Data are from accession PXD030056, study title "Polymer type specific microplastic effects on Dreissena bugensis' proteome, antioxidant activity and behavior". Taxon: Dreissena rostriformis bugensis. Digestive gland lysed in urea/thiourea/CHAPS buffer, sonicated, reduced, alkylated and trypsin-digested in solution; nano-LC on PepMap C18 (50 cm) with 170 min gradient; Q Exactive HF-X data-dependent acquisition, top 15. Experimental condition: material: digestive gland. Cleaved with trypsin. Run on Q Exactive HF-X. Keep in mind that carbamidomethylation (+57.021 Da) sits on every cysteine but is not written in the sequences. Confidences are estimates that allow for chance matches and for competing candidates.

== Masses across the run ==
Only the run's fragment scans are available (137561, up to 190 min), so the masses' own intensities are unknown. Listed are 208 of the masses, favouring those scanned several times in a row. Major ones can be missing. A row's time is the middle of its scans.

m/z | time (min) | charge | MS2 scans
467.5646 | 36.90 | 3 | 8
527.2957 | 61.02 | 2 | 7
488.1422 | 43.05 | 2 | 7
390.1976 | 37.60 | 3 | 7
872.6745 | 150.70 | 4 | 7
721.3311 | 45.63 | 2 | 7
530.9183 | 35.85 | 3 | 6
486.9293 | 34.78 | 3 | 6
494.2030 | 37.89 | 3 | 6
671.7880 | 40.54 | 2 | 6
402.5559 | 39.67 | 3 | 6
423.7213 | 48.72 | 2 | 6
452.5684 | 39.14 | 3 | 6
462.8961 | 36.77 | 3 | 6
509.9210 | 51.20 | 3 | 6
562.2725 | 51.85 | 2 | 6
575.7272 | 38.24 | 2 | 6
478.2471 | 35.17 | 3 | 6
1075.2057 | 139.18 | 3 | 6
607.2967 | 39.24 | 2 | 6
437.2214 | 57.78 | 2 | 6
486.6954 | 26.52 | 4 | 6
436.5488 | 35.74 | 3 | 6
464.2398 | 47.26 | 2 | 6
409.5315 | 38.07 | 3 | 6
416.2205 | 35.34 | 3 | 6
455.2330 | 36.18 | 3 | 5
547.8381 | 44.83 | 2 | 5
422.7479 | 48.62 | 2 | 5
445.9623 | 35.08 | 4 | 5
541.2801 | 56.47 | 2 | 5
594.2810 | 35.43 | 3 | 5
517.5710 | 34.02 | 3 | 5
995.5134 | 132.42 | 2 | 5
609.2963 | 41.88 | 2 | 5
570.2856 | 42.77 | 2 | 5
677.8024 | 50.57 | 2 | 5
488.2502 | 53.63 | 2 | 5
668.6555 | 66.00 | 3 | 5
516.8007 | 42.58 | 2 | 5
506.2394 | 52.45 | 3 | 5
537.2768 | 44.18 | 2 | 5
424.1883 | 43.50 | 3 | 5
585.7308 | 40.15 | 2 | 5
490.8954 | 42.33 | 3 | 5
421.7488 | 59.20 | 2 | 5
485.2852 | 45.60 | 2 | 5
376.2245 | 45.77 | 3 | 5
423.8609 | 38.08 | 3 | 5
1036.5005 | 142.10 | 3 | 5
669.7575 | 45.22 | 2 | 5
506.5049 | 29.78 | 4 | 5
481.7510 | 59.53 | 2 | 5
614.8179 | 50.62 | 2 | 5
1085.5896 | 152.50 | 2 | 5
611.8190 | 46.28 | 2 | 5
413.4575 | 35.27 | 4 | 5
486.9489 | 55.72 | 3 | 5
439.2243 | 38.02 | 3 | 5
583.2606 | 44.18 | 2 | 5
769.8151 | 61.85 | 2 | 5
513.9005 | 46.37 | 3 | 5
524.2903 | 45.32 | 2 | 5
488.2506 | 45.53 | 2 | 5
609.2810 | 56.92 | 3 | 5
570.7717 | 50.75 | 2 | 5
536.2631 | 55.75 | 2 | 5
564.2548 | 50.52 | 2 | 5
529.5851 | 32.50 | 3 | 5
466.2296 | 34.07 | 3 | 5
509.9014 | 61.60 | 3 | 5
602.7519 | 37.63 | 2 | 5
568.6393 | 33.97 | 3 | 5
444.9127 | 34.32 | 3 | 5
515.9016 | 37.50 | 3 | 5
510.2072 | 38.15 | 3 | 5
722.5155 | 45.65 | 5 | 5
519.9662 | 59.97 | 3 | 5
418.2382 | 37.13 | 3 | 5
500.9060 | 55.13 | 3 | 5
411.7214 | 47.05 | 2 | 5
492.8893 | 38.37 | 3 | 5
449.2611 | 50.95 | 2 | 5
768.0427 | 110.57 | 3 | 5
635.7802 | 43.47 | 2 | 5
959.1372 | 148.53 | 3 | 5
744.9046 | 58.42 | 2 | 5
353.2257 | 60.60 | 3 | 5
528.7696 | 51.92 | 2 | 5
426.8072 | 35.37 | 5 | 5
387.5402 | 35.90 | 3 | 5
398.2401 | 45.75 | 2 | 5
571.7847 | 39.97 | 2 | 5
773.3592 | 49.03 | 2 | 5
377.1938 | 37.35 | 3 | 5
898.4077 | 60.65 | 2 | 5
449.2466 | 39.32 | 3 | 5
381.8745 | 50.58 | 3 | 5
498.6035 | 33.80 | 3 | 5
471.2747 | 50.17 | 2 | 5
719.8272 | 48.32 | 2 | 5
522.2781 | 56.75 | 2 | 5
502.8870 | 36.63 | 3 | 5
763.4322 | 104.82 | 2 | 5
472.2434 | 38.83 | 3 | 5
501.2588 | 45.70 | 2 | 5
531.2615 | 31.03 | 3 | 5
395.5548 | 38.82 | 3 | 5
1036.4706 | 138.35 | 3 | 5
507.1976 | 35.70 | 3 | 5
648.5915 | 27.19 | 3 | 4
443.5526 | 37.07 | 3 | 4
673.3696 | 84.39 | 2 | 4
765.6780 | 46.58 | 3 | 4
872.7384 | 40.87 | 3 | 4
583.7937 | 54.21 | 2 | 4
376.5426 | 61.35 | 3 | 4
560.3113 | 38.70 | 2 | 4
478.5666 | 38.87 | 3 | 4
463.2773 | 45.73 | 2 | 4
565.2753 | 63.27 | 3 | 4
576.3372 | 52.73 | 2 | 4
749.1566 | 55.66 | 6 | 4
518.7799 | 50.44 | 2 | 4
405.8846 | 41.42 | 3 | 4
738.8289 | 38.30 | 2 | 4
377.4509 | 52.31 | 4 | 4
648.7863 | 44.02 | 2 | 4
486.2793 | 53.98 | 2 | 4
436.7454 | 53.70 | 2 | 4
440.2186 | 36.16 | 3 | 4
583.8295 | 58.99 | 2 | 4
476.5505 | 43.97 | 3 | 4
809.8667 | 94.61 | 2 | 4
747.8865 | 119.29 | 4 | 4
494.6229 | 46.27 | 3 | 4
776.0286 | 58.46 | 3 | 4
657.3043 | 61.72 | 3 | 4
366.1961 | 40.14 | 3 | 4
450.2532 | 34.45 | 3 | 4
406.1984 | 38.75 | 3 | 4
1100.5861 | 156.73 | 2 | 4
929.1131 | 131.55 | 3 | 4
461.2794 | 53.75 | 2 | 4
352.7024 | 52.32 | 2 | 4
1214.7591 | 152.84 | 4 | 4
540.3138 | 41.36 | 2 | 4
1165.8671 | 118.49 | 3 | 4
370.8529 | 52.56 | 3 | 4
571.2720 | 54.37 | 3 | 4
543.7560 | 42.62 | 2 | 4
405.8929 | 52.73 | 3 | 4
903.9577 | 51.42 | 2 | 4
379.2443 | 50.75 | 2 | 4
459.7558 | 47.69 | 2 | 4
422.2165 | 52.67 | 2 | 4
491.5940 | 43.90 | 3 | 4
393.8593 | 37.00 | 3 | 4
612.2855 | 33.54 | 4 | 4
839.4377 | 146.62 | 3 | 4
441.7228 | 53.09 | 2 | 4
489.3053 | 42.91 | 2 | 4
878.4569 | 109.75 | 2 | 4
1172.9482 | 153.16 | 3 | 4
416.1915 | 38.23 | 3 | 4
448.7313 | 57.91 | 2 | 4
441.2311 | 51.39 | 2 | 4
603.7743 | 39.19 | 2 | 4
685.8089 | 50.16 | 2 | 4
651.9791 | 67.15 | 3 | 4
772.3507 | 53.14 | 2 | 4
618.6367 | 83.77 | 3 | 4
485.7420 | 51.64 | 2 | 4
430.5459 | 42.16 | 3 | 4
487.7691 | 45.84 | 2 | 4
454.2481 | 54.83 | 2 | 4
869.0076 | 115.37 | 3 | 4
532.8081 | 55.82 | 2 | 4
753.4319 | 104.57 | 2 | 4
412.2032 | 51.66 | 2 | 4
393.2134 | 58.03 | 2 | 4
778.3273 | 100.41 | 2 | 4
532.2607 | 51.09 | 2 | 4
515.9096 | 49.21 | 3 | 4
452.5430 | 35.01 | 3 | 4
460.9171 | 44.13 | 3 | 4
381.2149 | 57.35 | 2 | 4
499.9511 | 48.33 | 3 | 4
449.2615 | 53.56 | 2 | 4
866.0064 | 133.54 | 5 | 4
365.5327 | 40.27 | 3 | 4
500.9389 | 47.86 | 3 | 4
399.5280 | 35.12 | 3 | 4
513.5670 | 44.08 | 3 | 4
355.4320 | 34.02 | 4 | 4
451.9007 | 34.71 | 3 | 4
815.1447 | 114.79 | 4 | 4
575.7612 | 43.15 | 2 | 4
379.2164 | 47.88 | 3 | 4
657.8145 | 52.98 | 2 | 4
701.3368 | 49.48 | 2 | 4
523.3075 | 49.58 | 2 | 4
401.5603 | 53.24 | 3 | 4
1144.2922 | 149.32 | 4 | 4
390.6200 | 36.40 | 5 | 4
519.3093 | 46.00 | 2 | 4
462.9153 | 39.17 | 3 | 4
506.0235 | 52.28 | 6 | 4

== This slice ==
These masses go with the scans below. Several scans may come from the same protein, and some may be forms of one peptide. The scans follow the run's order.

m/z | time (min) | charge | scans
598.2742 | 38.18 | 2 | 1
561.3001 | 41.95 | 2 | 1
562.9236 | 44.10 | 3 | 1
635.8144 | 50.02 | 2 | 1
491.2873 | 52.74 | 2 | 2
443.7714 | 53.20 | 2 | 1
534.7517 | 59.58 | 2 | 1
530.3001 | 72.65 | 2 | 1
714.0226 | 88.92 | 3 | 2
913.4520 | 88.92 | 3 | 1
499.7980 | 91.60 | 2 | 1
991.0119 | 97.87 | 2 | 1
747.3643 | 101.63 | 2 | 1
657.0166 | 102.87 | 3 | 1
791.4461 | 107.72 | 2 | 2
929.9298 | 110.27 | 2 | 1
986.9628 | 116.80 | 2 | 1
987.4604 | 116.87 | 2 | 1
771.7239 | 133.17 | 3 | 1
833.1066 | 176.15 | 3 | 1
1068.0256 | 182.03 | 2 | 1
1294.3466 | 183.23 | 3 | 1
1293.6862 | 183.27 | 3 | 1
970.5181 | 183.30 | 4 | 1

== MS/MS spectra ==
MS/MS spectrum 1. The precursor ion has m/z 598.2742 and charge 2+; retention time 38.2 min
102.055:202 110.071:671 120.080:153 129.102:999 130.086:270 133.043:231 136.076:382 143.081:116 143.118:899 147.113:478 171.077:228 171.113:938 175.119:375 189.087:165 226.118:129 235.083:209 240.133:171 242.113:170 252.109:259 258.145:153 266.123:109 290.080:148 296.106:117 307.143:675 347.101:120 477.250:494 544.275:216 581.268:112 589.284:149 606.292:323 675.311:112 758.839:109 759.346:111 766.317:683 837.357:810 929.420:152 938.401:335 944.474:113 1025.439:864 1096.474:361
Best match: VASTACEGLCK (very high, 99%)
From: EF-hand domain-containing protein (DPMN_184679, A0A9D4I6L5, Dreissena polymorpha)
Peaks accounted for: 102.055 is E immonium; 129.102 is y1-H2O; 130.086 is y1-NH3; 133.043 is C(cam) immonium; 143.118 is a2; 147.113 is y1; 171.077 is int ST-H2O; 171.113 is b2; 189.087 is int ST; 240.133 is b3-H2O; 258.145 is b3; 290.080 is int CE; 307.143 is y2; 347.101 is int CEG; 477.250 is y4; 606.292 is y5; 766.317 is y6; 837.357 is y7; 938.401 is y8; 1025.439 is y9; 1096.474 is y10

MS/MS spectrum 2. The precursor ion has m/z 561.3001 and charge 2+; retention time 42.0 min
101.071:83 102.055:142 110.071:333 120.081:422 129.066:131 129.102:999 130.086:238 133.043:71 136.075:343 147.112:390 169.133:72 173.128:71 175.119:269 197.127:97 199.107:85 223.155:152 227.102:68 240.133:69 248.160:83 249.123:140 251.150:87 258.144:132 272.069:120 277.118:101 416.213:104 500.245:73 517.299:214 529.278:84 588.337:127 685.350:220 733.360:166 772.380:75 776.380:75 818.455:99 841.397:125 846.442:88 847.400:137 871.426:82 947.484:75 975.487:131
Best match: QRYEVGLEK (moderate, 70%) / something else (very low, 30%)
From: EF-hand domain-containing protein (DPMN_184679, A0A9D4I6L5, Dreissena polymorpha), if the peptide is right
Peaks accounted for: 101.071 is a1; 102.055 is E immonium; 129.102 is y1-H2O; 130.086 is y1-NH3; 136.075 is Y immonium; 147.112 is y1; 258.144 is y2-H2O; 733.360 is b6; 818.455 is a7; 846.442 is b7; 975.487 is b8

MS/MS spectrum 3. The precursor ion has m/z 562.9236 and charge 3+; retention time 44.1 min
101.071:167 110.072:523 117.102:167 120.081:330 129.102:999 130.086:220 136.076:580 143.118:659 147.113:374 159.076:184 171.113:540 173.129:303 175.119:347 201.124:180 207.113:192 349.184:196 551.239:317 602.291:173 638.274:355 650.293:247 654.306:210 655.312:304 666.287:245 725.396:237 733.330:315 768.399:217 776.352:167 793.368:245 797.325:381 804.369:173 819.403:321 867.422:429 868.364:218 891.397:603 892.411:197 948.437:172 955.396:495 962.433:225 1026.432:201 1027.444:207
Best match: VYRLDGDETSSDSSR (high, 90%)
From: DNA-directed RNA polymerases I, II, and III subunit RPABC3 (DPMN_194297, A0A9D3Y5W6, Dreissena polymorpha)
Peaks accounted for: 136.076 is Y immonium; 175.119 is y1; 349.184 is y3; 551.239 is y5; 638.274 is y6; 819.403 is b7; 868.364 is y8; 948.437 is b8
Likely co-fragmented peptide: VASAMNTEM[Oxidation]R, charge 2, m/z 563.25; its peaks: 171.113 is b2; 666.287 is y5; 797.325 is y6; 955.396 is y8; 1026.432 is y9

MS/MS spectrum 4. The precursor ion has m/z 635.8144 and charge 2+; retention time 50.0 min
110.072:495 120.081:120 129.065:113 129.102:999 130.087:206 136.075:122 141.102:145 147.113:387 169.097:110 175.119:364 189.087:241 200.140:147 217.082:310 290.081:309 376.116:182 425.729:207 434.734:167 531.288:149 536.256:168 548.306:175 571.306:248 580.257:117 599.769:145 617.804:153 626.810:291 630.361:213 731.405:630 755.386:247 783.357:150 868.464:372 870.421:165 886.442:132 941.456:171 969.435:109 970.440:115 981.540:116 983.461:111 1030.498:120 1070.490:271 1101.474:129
Best match: ECIHTVLNER (very high, 99%)
From: Tctex1 domain-containing protein 2 (DPMN_139297, A0A9D4G8W2, Dreissena polymorpha)
Peaks accounted for: 110.072 is H immonium; 175.119 is y1; 290.081 is b2; 425.729 is y7-H2O^2; 434.734 is y7^2; 531.288 is y4; 626.810 is precursor-H2O^2; 630.361 is y5; 731.405 is y6; 868.464 is y7; 981.540 is y8

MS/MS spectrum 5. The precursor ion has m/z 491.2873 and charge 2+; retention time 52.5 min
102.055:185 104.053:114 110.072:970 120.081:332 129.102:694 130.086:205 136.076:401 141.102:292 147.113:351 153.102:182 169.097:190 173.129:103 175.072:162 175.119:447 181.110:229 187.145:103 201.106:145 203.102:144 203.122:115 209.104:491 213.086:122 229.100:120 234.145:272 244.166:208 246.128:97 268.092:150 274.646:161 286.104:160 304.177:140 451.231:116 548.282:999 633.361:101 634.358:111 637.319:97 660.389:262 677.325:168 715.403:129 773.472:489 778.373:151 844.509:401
Best match: HAIPAVAFR (very high, 99%)
From: Little elongation complex subunit 2 C-terminal domain-containing protein (DPMN_130219, A0A9D4H789, Dreissena polymorpha)
Peaks accounted for: 110.072 is H immonium; 120.081 is F immonium; 175.119 is y1; 181.110 is a2; 209.104 is b2; 304.177 is b3-H2O; 660.389 is b7; 773.472 is y7; 844.509 is y8

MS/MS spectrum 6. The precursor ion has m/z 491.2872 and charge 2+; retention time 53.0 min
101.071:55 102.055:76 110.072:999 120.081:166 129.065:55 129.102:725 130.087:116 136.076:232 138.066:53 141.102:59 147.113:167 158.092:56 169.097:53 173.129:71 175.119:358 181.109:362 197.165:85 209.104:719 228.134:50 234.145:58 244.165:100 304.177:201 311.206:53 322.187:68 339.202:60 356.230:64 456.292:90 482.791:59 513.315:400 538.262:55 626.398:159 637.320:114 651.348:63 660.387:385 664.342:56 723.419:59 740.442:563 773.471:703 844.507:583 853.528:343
Same precursor as scan 5. Recurring here: scan 5's b2, b7, y1, y7 and y8.
Best match: HAIPAVAFR (high, 95%)
From: Little elongation complex subunit 2 C-terminal domain-containing protein (DPMN_130219, A0A9D4H789, Dreissena polymorpha)
Peaks accounted for: 110.072 is H immonium; 120.081 is F immonium; 141.102 is int PA-CO; 158.092 is y1-NH3; 169.097 is int PA; 175.119 is y1; 181.109 is a2; 209.104 is b2; 304.177 is b3-H2O; 322.187 is b3; 339.202 is int PAVA; 660.387 is b7; 773.471 is y7; 844.507 is y8

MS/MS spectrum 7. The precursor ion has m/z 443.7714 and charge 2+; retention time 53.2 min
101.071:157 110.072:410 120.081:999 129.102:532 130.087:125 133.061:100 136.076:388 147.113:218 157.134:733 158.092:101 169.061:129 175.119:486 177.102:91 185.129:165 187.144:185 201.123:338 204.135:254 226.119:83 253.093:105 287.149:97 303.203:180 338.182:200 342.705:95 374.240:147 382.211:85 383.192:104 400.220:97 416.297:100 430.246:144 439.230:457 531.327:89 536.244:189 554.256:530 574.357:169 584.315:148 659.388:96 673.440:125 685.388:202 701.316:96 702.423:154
Best match: AIQSLAVGK (very high, 99%)
From: Cullin family profile domain-containing protein (DPMN_136674, A0A9D4G178, Dreissena polymorpha)
Peaks accounted for: 101.071 is Q immonium; 129.102 is y1-H2O; 130.087 is y1-NH3; 147.113 is y1; 157.134 is a2; 185.129 is b2; 204.135 is y2; 303.203 is y3; 342.705 is y7-H2O^2; 374.240 is y4; 382.211 is b4-H2O; 383.192 is b4-NH3; 400.220 is b4; 574.357 is y6; 685.388 is y7-NH3

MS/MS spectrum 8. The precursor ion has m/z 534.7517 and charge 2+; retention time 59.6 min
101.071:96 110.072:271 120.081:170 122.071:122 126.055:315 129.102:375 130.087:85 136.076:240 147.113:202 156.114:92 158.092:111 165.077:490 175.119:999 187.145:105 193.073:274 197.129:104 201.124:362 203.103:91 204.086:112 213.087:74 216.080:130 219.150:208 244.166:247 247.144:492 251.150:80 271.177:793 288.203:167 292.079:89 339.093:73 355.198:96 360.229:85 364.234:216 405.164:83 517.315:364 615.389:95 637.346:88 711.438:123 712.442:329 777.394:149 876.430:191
Best match: unidentified

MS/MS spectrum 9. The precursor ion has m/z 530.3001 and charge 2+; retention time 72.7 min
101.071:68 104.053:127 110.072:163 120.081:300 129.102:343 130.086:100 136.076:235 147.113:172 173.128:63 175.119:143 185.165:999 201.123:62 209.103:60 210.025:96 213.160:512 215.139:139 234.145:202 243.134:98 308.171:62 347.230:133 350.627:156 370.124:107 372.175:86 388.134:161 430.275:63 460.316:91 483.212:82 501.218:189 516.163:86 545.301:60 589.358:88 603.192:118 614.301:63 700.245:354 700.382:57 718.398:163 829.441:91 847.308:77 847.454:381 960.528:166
Best match: VLEEELISK (very high, 99%)
From: Cullin family profile domain-containing protein (DPMN_136674, A0A9D4G178, Dreissena polymorpha)
Peaks accounted for: 129.102 is y1-H2O; 130.086 is y1-NH3; 147.113 is y1; 173.128 is int IS-CO; 185.165 is a2; 201.123 is int IS; 213.160 is b2; 215.139 is int LE-CO; 234.145 is y2; 243.134 is int LE; 347.230 is y3; 370.124 is int EEE-H2O; 372.175 is int LEE; 388.134 is int EEE; 460.316 is y4; 501.218 is int LEEE; 589.358 is y5; 700.382 is y6-H2O; 718.398 is y6; 829.441 is y7-H2O; 847.454 is y7; 960.528 is y8

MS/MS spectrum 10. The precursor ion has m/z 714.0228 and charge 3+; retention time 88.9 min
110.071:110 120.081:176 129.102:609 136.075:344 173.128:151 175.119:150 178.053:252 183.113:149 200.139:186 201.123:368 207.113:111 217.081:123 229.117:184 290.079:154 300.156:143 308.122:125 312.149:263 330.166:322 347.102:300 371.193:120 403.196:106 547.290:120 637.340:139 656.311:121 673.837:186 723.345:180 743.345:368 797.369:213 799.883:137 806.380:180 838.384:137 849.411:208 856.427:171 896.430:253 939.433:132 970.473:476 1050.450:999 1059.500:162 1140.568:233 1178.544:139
Best match: ISEIVGYSLKPDDSSCLTR (very high, 99%)
From: EF-hand domain-containing protein (DPMN_184679, A0A9D4I6L5, Dreissena polymorpha)
Peaks accounted for: 136.075 is Y immonium; 173.128 is a2; 175.119 is y1; 183.113 is b2-H2O; 201.123 is b2; 217.081 is int SE; 308.122 is int GYS; 330.166 is b3; 723.345 is y6; 799.883 is y14^2; 849.411 is y15^2; 970.473 is y17^2; 1050.450 is y9; 1178.544 is y10

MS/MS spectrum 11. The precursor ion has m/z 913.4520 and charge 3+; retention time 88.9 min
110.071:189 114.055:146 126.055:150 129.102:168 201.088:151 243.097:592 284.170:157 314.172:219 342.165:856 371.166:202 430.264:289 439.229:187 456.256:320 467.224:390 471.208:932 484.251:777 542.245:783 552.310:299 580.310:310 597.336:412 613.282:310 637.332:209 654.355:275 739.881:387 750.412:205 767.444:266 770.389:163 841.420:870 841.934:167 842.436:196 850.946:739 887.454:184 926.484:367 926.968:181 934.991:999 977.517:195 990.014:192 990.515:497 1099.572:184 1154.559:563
Best match: [Acetyl]-AEVEAAEQPAPSNTYVIRPNFQHK (high, 90%)
From: Tctex1 domain-containing protein 2 (DPMN_139297, A0A9D4G8W2, Dreissena polymorpha)
Peaks accounted for: 110.071 is H immonium; 114.055 is b1; 129.102 is y1-H2O; 201.088 is int EA; 243.097 is b2; 284.170 is y2; 314.172 is a3; 342.165 is b3; 467.224 is int PAPSN; 471.208 is b4; 542.245 is b5; 613.282 is b6; 770.389 is y6; 841.934 is y14-H2O^2; 842.436 is y14-NH3^2; 850.946 is y14^2; 934.991 is y16^2; 990.014 is y17-H2O^2; 990.515 is y17-NH3^2

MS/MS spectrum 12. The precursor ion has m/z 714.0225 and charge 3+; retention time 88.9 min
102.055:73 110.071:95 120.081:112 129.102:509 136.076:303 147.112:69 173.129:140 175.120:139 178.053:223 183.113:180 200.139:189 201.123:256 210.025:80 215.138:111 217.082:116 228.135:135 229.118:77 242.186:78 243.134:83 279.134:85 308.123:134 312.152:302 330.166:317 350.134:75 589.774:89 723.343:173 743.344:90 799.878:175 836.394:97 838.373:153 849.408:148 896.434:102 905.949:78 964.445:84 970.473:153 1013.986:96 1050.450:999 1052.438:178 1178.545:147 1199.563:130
Same precursor as scan 10 and at about the same time. Shared peaks include scan 10's b3, y1, y6, y9, y10, y14^2, y15^2 and y17^2.
Best match: ISEIVGYSLKPDDSSCLTR (very high, 99%)
From: EF-hand domain-containing protein (DPMN_184679, A0A9D4I6L5, Dreissena polymorpha)
Peaks accounted for: 102.055 is E immonium; 136.076 is Y immonium; 173.129 is a2; 175.120 is y1; 183.113 is b2-H2O; 201.123 is b2; 215.138 is int LT; 217.082 is int SE; 242.186 is int LK; 243.134 is int EI; 308.123 is int GYS; 312.152 is b3-H2O; 330.166 is b3; 589.774 is y10^2; 723.343 is y6; 799.878 is y14^2; 838.373 is y7; 849.408 is y15^2; 905.949 is y16^2; 970.473 is y17^2; 1013.986 is y18^2; 1050.450 is y9; 1178.545 is y10

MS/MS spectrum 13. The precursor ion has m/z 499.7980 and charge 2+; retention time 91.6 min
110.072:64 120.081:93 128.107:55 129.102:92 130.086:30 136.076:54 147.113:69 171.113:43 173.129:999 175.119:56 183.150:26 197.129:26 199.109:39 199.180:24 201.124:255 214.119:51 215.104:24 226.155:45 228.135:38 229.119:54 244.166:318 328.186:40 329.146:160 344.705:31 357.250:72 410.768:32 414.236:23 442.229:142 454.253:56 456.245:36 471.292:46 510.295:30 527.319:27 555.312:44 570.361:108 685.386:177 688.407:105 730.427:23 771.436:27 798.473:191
Best match: SIIDVNLPK (very high, 99%)
From: EF-hand domain-containing protein (DPMN_184679, A0A9D4I6L5, Dreissena polymorpha)
Peaks accounted for: 129.102 is y1-H2O; 130.086 is y1-NH3; 147.113 is y1; 173.129 is a2; 201.124 is b2; 214.119 is int VN; 215.104 is int DV; 226.155 is y2-H2O; 228.135 is int NL; 229.119 is int ID; 244.166 is y2; 328.186 is int IDV; 329.146 is int DVN; 357.250 is y3; 442.229 is int IDVN; 471.292 is y4; 510.295 is b5-H2O; 570.361 is y5; 685.386 is y6; 798.473 is y7

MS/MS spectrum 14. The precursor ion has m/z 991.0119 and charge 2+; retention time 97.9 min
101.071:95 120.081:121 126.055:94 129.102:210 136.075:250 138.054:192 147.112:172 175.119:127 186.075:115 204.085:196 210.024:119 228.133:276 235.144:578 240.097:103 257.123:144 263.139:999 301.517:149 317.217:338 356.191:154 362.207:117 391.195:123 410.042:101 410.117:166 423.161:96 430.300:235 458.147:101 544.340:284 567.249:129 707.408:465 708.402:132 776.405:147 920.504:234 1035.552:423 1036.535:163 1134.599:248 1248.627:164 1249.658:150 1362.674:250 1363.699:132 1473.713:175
Best match: VYVQQNNVDNVYNLGLK picked at isotope +1 (high, 90%) / VYVQQNN[Deamidated]VDNVYNLGLK (very low, 5%)
Deamidation and a 13C precursor both add about 1 Da.
From: Cullin family profile domain-containing protein (DPMN_136674, A0A9D4G178, Dreissena polymorpha)
Peaks accounted for (first sequence): 101.071 is Q immonium; 129.102 is y1-H2O; 136.075 is Y immonium; 147.112 is y1; 228.133 is int VQ; 235.144 is a2; 257.123 is int QQ; 263.139 is b2; 317.217 is y3; 356.191 is int VQQ; 362.207 is b3; 391.195 is int YVQ; 430.300 is y4; 544.340 is y5; 707.408 is y6; 920.504 is y8; 1035.552 is y9; 1134.599 is y10; 1362.674 is y12; 1473.713 is y13-NH3

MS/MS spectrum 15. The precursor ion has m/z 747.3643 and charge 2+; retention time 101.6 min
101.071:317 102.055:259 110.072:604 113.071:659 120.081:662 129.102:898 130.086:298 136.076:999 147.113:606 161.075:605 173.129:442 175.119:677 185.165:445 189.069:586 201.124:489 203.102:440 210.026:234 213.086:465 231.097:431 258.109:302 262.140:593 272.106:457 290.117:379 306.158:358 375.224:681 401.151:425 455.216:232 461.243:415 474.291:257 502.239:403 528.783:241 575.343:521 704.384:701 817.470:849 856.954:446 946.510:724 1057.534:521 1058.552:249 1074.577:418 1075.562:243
Best match: GMTEQEIETVLDK picked at isotope +1 (very high, 99%)
From: Cullin family profile domain-containing protein (DPMN_136674, A0A9D4G178, Dreissena polymorpha)
Peaks accounted for: 101.071 is Q immonium; 102.055 is E immonium; 129.102 is y1-H2O; 130.086 is y1-NH3; 147.113 is y1; 161.075 is a2; 173.129 is int TV-CO; 189.069 is b2; 201.124 is int TV; 203.102 is int TE-CO; 213.086 is int TE-H2O; 231.097 is int TE; 258.109 is int EQ; 262.140 is y2; 272.106 is b3-H2O; 290.117 is b3; 375.224 is y3; 401.151 is b4-H2O; 474.291 is y4; 528.783 is y9-H2O^2; 575.343 is y5; 704.384 is y6; 817.470 is y7; 946.510 is y8; 1057.534 is y9-NH3; 1074.577 is y9

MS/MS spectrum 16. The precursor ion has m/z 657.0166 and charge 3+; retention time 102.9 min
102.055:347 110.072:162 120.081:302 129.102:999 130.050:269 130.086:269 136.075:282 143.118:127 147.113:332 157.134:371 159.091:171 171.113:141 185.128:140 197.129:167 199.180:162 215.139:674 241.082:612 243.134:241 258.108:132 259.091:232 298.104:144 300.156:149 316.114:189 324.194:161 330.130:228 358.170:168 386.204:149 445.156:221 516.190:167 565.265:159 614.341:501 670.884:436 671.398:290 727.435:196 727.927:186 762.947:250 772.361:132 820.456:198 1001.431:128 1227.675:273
Best match: [Acetyl]-SEADALLSQNQRPSIGLK (high, 90%)
From: Uncharacterized protein (DPMN_087999, A0A9D4QW14, Dreissena polymorpha)
Peaks accounted for: 102.055 is a1; 129.102 is y1-H2O; 130.050 is b1; 130.086 is y1-NH3; 143.118 is int IG-CO; 147.113 is y1; 157.134 is int AL-CO; 171.113 is int IG; 185.128 is int AL; 241.082 is b2-H2O; 258.108 is int ADA; 259.091 is b2; 298.104 is int EAD-H2O; 300.156 is int DAL; 316.114 is int EAD; 330.130 is b3; 445.156 is b4; 516.190 is b5; 614.341 is y11^2; 670.884 is y12^2; 727.435 is y13^2; 762.947 is y14^2; 820.456 is y15^2; 1227.675 is y11

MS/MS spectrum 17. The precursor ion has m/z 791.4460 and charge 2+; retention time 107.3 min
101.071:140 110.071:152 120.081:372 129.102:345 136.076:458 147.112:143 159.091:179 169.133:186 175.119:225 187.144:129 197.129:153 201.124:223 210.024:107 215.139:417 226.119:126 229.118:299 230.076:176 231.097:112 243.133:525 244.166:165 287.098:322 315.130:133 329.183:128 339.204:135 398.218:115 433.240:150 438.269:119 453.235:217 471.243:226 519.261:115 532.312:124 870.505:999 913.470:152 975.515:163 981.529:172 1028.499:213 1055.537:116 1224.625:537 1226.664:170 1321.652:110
Best match: ELIDLQPQLVQASK (very high, 99%)
From: EF-hand domain-containing protein (DPMN_184679, A0A9D4I6L5, Dreissena polymorpha)
Peaks accounted for: 101.071 is Q immonium; 129.102 is y1-H2O; 147.112 is y1; 215.139 is a2; 243.133 is b2; 339.204 is int LQP; 433.240 is y4; 438.269 is int PQLV; 453.235 is b4-H2O; 471.243 is b4; 532.312 is y5; 870.505 is y8; 981.529 is y9-NH3; 1226.664 is y11

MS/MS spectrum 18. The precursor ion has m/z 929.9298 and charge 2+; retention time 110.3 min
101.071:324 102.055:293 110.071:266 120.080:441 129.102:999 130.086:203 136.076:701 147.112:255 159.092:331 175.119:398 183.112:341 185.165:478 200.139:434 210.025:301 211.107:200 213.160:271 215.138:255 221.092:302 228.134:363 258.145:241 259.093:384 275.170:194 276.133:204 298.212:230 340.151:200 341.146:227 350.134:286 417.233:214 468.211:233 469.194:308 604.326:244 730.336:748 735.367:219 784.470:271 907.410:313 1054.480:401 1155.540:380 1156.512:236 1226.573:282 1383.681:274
Best match: unassigned

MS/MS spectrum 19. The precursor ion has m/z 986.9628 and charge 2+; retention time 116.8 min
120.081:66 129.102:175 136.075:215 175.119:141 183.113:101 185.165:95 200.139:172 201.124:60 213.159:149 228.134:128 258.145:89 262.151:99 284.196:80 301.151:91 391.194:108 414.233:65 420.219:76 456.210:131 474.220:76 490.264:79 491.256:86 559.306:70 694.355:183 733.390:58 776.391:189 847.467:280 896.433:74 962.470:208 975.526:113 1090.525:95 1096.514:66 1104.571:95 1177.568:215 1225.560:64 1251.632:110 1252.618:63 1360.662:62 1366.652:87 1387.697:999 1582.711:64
Best match: QVYSEDFEQPFLVESR (very high, 99%)
From: Cullin family profile domain-containing protein (DPMN_136674, A0A9D4G178, Dreissena polymorpha)
Peaks accounted for: 120.081 is F immonium; 136.075 is Y immonium; 175.119 is y1; 200.139 is a2; 228.134 is b2; 262.151 is y2; 391.194 is b3; 490.264 is y4; 733.390 is y6-NH3; 847.467 is y7; 975.526 is y8; 1104.571 is y9; 1251.632 is y10; 1366.652 is y11

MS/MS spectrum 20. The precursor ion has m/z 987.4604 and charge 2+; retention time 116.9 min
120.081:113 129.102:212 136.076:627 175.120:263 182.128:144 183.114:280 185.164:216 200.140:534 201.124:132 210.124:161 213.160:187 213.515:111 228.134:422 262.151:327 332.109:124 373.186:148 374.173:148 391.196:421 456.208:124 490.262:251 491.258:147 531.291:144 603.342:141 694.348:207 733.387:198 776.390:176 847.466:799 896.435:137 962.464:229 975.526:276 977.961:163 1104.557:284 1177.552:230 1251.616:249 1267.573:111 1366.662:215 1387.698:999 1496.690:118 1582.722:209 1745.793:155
Best match: QVYSEDFEQPFLVESR picked at isotope +1 (moderate, 80%) / Q[Deamidated]VYSEDFEQPFLVESR (very low, 5%)
Deamidation and a 13C precursor both add about 1 Da.
From: Cullin family profile domain-containing protein (DPMN_136674, A0A9D4G178, Dreissena polymorpha)
Peaks accounted for (first sequence): 120.081 is F immonium; 136.076 is Y immonium; 175.120 is y1; 185.164 is int LV-CO; 200.140 is a2; 210.124 is b2-H2O; 213.160 is int LV; 228.134 is b2; 262.151 is y2; 332.109 is int SED; 373.186 is b3-H2O; 374.173 is b3-NH3; 391.196 is b3; 490.262 is y4; 603.342 is y5; 733.387 is y6-NH3; 847.466 is y7; 975.526 is y8; 977.961 is precursor-H2O^2; 1104.557 is y9; 1251.616 is y10; 1366.662 is y11; 1582.722 is b13; 1745.793 is y14

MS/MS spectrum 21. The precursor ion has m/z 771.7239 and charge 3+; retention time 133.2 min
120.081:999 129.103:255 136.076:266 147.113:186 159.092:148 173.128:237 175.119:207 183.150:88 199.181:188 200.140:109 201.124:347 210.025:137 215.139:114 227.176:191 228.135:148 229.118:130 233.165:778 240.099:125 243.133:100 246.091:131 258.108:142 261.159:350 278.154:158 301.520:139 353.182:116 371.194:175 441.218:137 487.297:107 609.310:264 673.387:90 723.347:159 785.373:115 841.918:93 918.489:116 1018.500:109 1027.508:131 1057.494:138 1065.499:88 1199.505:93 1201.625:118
Best match: FLEQLINFDKDNINPAYMK (very high, 99%)
From: EF-hand domain-containing protein (DPMN_184679, A0A9D4I6L5, Dreissena polymorpha)
Peaks accounted for: 120.081 is F immonium; 129.103 is y1-H2O; 136.076 is Y immonium; 147.113 is y1; 199.181 is int LI-CO; 200.140 is int IN-CO; 215.139 is int LE-CO; 227.176 is int LI; 228.135 is int IN; 233.165 is a2; 240.099 is int EQ-H2O; 243.133 is int LE; 258.108 is int EQ; 261.159 is b2; 278.154 is y2; 353.182 is int LEQ-H2O; 371.194 is int LEQ; 441.218 is y3; 609.310 is y5; 723.347 is y6; 785.373 is y13^2; 841.918 is y14^2; 1018.500 is b17^2; 1065.499 is y9

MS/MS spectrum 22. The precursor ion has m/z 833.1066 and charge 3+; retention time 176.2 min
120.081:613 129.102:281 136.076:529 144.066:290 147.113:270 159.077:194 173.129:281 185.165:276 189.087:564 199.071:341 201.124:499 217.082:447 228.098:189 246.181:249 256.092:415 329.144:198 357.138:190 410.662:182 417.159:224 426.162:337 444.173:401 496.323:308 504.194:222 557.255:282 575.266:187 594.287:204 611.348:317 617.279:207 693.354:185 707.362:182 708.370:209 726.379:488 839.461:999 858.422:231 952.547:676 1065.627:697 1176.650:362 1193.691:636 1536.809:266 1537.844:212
Best match: DTGTSILSSVDDIQLLLDDHIVK (very high, 99%)
From: EF-hand domain-containing protein (DPMN_184679, A0A9D4I6L5, Dreissena polymorpha)
Peaks accounted for: 129.102 is y1-H2O; 147.113 is y1; 159.077 is int TG; 173.129 is int SI-CO; 189.087 is a2; 199.071 is b2-H2O; 201.124 is int SI; 217.082 is b2; 246.181 is y2; 256.092 is b3-H2O; 357.138 is b4-H2O; 417.159 is int SVDD; 444.173 is b5-H2O; 496.323 is y4; 557.255 is b6-H2O; 575.266 is b6; 611.348 is y5; 708.370 is y6-H2O; 726.379 is y6; 839.461 is y7; 952.547 is y8; 1065.627 is y9; 1176.650 is y10-NH3; 1193.691 is y10; 1536.809 is y13

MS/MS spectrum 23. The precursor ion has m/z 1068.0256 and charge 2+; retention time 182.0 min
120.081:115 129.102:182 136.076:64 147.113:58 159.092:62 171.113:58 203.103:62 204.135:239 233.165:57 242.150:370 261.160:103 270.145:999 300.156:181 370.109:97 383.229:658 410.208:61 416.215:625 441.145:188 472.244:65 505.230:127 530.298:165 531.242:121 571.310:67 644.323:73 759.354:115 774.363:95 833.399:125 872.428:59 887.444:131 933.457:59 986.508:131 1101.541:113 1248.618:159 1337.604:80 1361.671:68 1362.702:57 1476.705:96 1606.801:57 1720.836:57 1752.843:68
Best match: [Acetyl]-AGVLFEDIFDVKDIDPDGK (very high, 99%)
From: DNA-directed RNA polymerases I, II, and III subunit RPABC3 (DPMN_194297, A0A9D3Y5W6, Dreissena polymorpha)
Peaks accounted for: 120.081 is F immonium; 129.102 is y1-H2O; 147.113 is y1; 204.135 is y2; 233.165 is int LF-CO; 242.150 is a3; 261.160 is int LF; 270.145 is b3; 383.229 is b4; 416.215 is y4; 505.230 is int LFED; 530.298 is b5; 531.242 is y5; 644.323 is y6; 759.354 is y7; 774.363 is b7; 887.444 is b8; 933.457 is y16^2; 986.508 is y9; 1101.541 is y10; 1248.618 is b11; 1361.671 is y12; 1476.705 is y13; 1752.843 is y15

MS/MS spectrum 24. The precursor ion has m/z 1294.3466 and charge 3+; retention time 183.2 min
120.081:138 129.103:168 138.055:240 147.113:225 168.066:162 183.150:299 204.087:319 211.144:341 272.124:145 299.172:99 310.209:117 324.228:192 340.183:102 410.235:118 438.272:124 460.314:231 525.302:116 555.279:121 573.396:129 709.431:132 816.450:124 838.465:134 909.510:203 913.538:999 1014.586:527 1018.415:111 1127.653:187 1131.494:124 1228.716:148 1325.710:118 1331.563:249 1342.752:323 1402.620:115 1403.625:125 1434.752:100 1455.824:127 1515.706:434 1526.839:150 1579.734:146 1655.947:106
Best match: AIKDECDADLAEAIPILNSALEALNTLTPQDITIVK picked at isotope +2 (low, 60%) / AIKDECDADLAEAIPILN[Deamidated]SALEALNTLTPQDITIVK picked at isotope +1 (very low, 25%)
Deamidation and a 13C precursor both add about 1 Da.
From: EF-hand domain-containing protein (DPMN_184679, A0A9D4I6L5, Dreissena polymorpha)
Peaks accounted for (first sequence): 129.103 is y1-H2O; 147.113 is y1; 183.150 is int IP-CO; 211.144 is int IP; 272.124 is int AEA; 299.172 is int ALN; 324.228 is int IPI; 410.235 is b4-H2O; 438.272 is int PILN; 460.314 is y4; 525.302 is int PILNS; 555.279 is int PQDIT; 573.396 is y5; 913.538 is y8; 1014.586 is y9; 1018.415 is b9; 1127.653 is y10; 1131.494 is b10; 1228.716 is y11; 1325.710 is y12-NH3; 1331.563 is b12; 1342.752 is y12; 1402.620 is b13; 1403.625 is b13 13C; 1455.824 is y13; 1515.706 is b14; 1655.947 is y15

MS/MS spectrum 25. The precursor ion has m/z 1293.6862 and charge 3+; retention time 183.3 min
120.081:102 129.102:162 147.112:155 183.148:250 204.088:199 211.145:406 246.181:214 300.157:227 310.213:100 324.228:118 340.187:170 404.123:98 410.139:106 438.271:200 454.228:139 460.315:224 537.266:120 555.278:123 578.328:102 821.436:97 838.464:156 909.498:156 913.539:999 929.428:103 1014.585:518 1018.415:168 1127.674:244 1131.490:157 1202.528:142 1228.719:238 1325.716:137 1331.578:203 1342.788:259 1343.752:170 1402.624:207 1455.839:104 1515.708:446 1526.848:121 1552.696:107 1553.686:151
Best match: AIKDECDADLAEAIPILNSALEALNTLTPQDITIVK (high, 90%)
From: EF-hand domain-containing protein (DPMN_184679, A0A9D4I6L5, Dreissena polymorpha)
Peaks accounted for: 129.102 is y1-H2O; 147.112 is y1; 183.148 is int IP-CO; 211.145 is int IP; 246.181 is y2; 300.157 is int ADL; 324.228 is int IPI; 438.271 is int PILN; 454.228 is int PQDI; 460.315 is y4; 555.278 is int PQDIT; 913.539 is y8; 1014.585 is y9; 1018.415 is b9; 1127.674 is y10; 1131.490 is b10; 1202.528 is b11; 1228.719 is y11; 1325.716 is y12-NH3; 1331.578 is b12; 1402.624 is b13; 1455.839 is y13; 1515.708 is b14

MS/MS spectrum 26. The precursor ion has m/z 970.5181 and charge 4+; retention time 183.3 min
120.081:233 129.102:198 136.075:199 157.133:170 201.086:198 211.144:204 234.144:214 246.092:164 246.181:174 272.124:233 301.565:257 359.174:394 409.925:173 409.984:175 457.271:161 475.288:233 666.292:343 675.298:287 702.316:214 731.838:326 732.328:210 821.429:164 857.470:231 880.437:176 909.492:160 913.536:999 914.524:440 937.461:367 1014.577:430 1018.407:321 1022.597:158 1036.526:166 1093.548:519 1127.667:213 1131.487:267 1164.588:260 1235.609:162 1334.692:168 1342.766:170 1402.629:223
The same neutral mass as scan 25, in a different charge state and at about the same time. The peaks in common include that scan's b9, b10, b13, y2, y8, y9 and y10.
Best match: AIKDECDADLAEAIPILNSALEALNTLTPQDITIVK (high, 90%)
From: EF-hand domain-containing protein (DPMN_184679, A0A9D4I6L5, Dreissena polymorpha)
Peaks accounted for: 129.102 is y1-H2O; 157.133 is a2; 246.181 is y2; 272.124 is int AEA; 457.271 is y8^2; 666.292 is b12^2; 913.536 is y8; 1014.577 is y9; 1018.407 is b9; 1127.667 is y10; 1131.487 is b10; 1342.766 is y12; 1402.629 is b13

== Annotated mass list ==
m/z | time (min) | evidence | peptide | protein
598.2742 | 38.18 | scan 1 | VASTACEGLCK | EF-hand domain-containing protein (A0A9D4I6L5)
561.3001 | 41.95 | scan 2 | QRYEVGLEK (uncertain) | EF-hand domain-containing protein (A0A9D4I6L5), if the peptide is right
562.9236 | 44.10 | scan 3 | VYRLDGDETSSDSSR | DNA-directed RNA polymerases I, II, and III subunit RPABC3 (A0A9D3Y5W6)
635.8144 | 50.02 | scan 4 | ECIHTVLNER | Tctex1 domain-containing protein 2 (A0A9D4G8W2)
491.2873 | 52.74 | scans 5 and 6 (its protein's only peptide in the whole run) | HAIPAVAFR | Little elongation complex subunit 2 C-terminal domain-containing protein (A0A9D4H789) (rests on one peptide)
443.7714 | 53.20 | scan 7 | AIQSLAVGK | Cullin family profile domain-containing protein (A0A9D4G178)
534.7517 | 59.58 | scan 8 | unassigned | -
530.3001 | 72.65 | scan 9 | VLEEELISK | Cullin family profile domain-containing protein (A0A9D4G178)
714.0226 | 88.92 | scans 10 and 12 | ISEIVGYSLKPDDSSCLTR | EF-hand domain-containing protein (A0A9D4I6L5)
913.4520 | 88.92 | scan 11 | [Acetyl]-AEVEAAEQPAPSNTYVIRPNFQHK | Tctex1 domain-containing protein 2 (A0A9D4G8W2)
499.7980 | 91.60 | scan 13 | SIIDVNLPK | EF-hand domain-containing protein (A0A9D4I6L5)
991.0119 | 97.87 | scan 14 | VYVQQNNVDNVYNLGLK picked at isotope +1 | Cullin family profile domain-containing protein (A0A9D4G178)
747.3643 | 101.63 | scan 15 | GMTEQEIETVLDK picked at isotope +1 | Cullin family profile domain-containing protein (A0A9D4G178)
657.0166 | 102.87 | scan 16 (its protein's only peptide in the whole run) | [Acetyl]-SEADALLSQNQRPSIGLK | Uncharacterized protein (A0A9D4QW14) (rests on one peptide)
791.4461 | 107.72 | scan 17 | ELIDLQPQLVQASK | EF-hand domain-containing protein (A0A9D4I6L5)
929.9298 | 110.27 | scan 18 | unassigned | -
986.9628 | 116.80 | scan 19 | QVYSEDFEQPFLVESR | Cullin family profile domain-containing protein (A0A9D4G178)
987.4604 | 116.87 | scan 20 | QVYSEDFEQPFLVESR picked at isotope +1 (uncertain) | Cullin family profile domain-containing protein (A0A9D4G178)
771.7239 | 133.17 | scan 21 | FLEQLINFDKDNINPAYMK | EF-hand domain-containing protein (A0A9D4I6L5)
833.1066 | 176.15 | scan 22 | DTGTSILSSVDDIQLLLDDHIVK | EF-hand domain-containing protein (A0A9D4I6L5)
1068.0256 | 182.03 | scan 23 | [Acetyl]-AGVLFEDIFDVKDIDPDGK | DNA-directed RNA polymerases I, II, and III subunit RPABC3 (A0A9D3Y5W6)
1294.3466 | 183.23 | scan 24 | AIKDECDADLAEAIPILNSALEALNTLTPQDITIVK picked at isotope +2 (uncertain) | EF-hand domain-containing protein (A0A9D4I6L5)
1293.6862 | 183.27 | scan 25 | AIKDECDADLAEAIPILNSALEALNTLTPQDITIVK | EF-hand domain-containing protein (A0A9D4I6L5)
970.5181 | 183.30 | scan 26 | AIKDECDADLAEAIPILNSALEALNTLTPQDITIVK | EF-hand domain-containing protein (A0A9D4I6L5)

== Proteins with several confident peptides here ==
- Scans 1, 10, 12, 13, 17, 21, 22, 24, 25 and 26: 7 peptides of EF-hand domain-containing protein (DPMN_184679, A0A9D4I6L5, Dreissena polymorpha). These scans cover residues 162-180, 229-251, 836-844, 1912-1925, 1964-1999, 2052-2070 and 2089-2099 of its 2192 residues. Scan 2 may belong here too.
- Scans 3 and 23: 2 peptides of DNA-directed RNA polymerases I, II, and III subunit RPABC3 (DPMN_194297, A0A9D3Y5W6, Dreissena polymorpha). These scans cover residues 2-20 and 96-110 of its 149 residues.
- Scans 4 and 11: 2 peptides of Tctex1 domain-containing protein 2 (DPMN_139297, A0A9D4G8W2, Dreissena polymorpha). These scans cover residues 2-25 and 33-42 of its 129 residues.
- Scans 7, 9, 14, 15, 19 and 20: 5 peptides of Cullin family profile domain-containing protein (DPMN_136674, A0A9D4G178, Dreissena polymorpha). These scans cover residues 125-141, 195-210, 259-267, 399-411 and 623-631 of its 697 residues.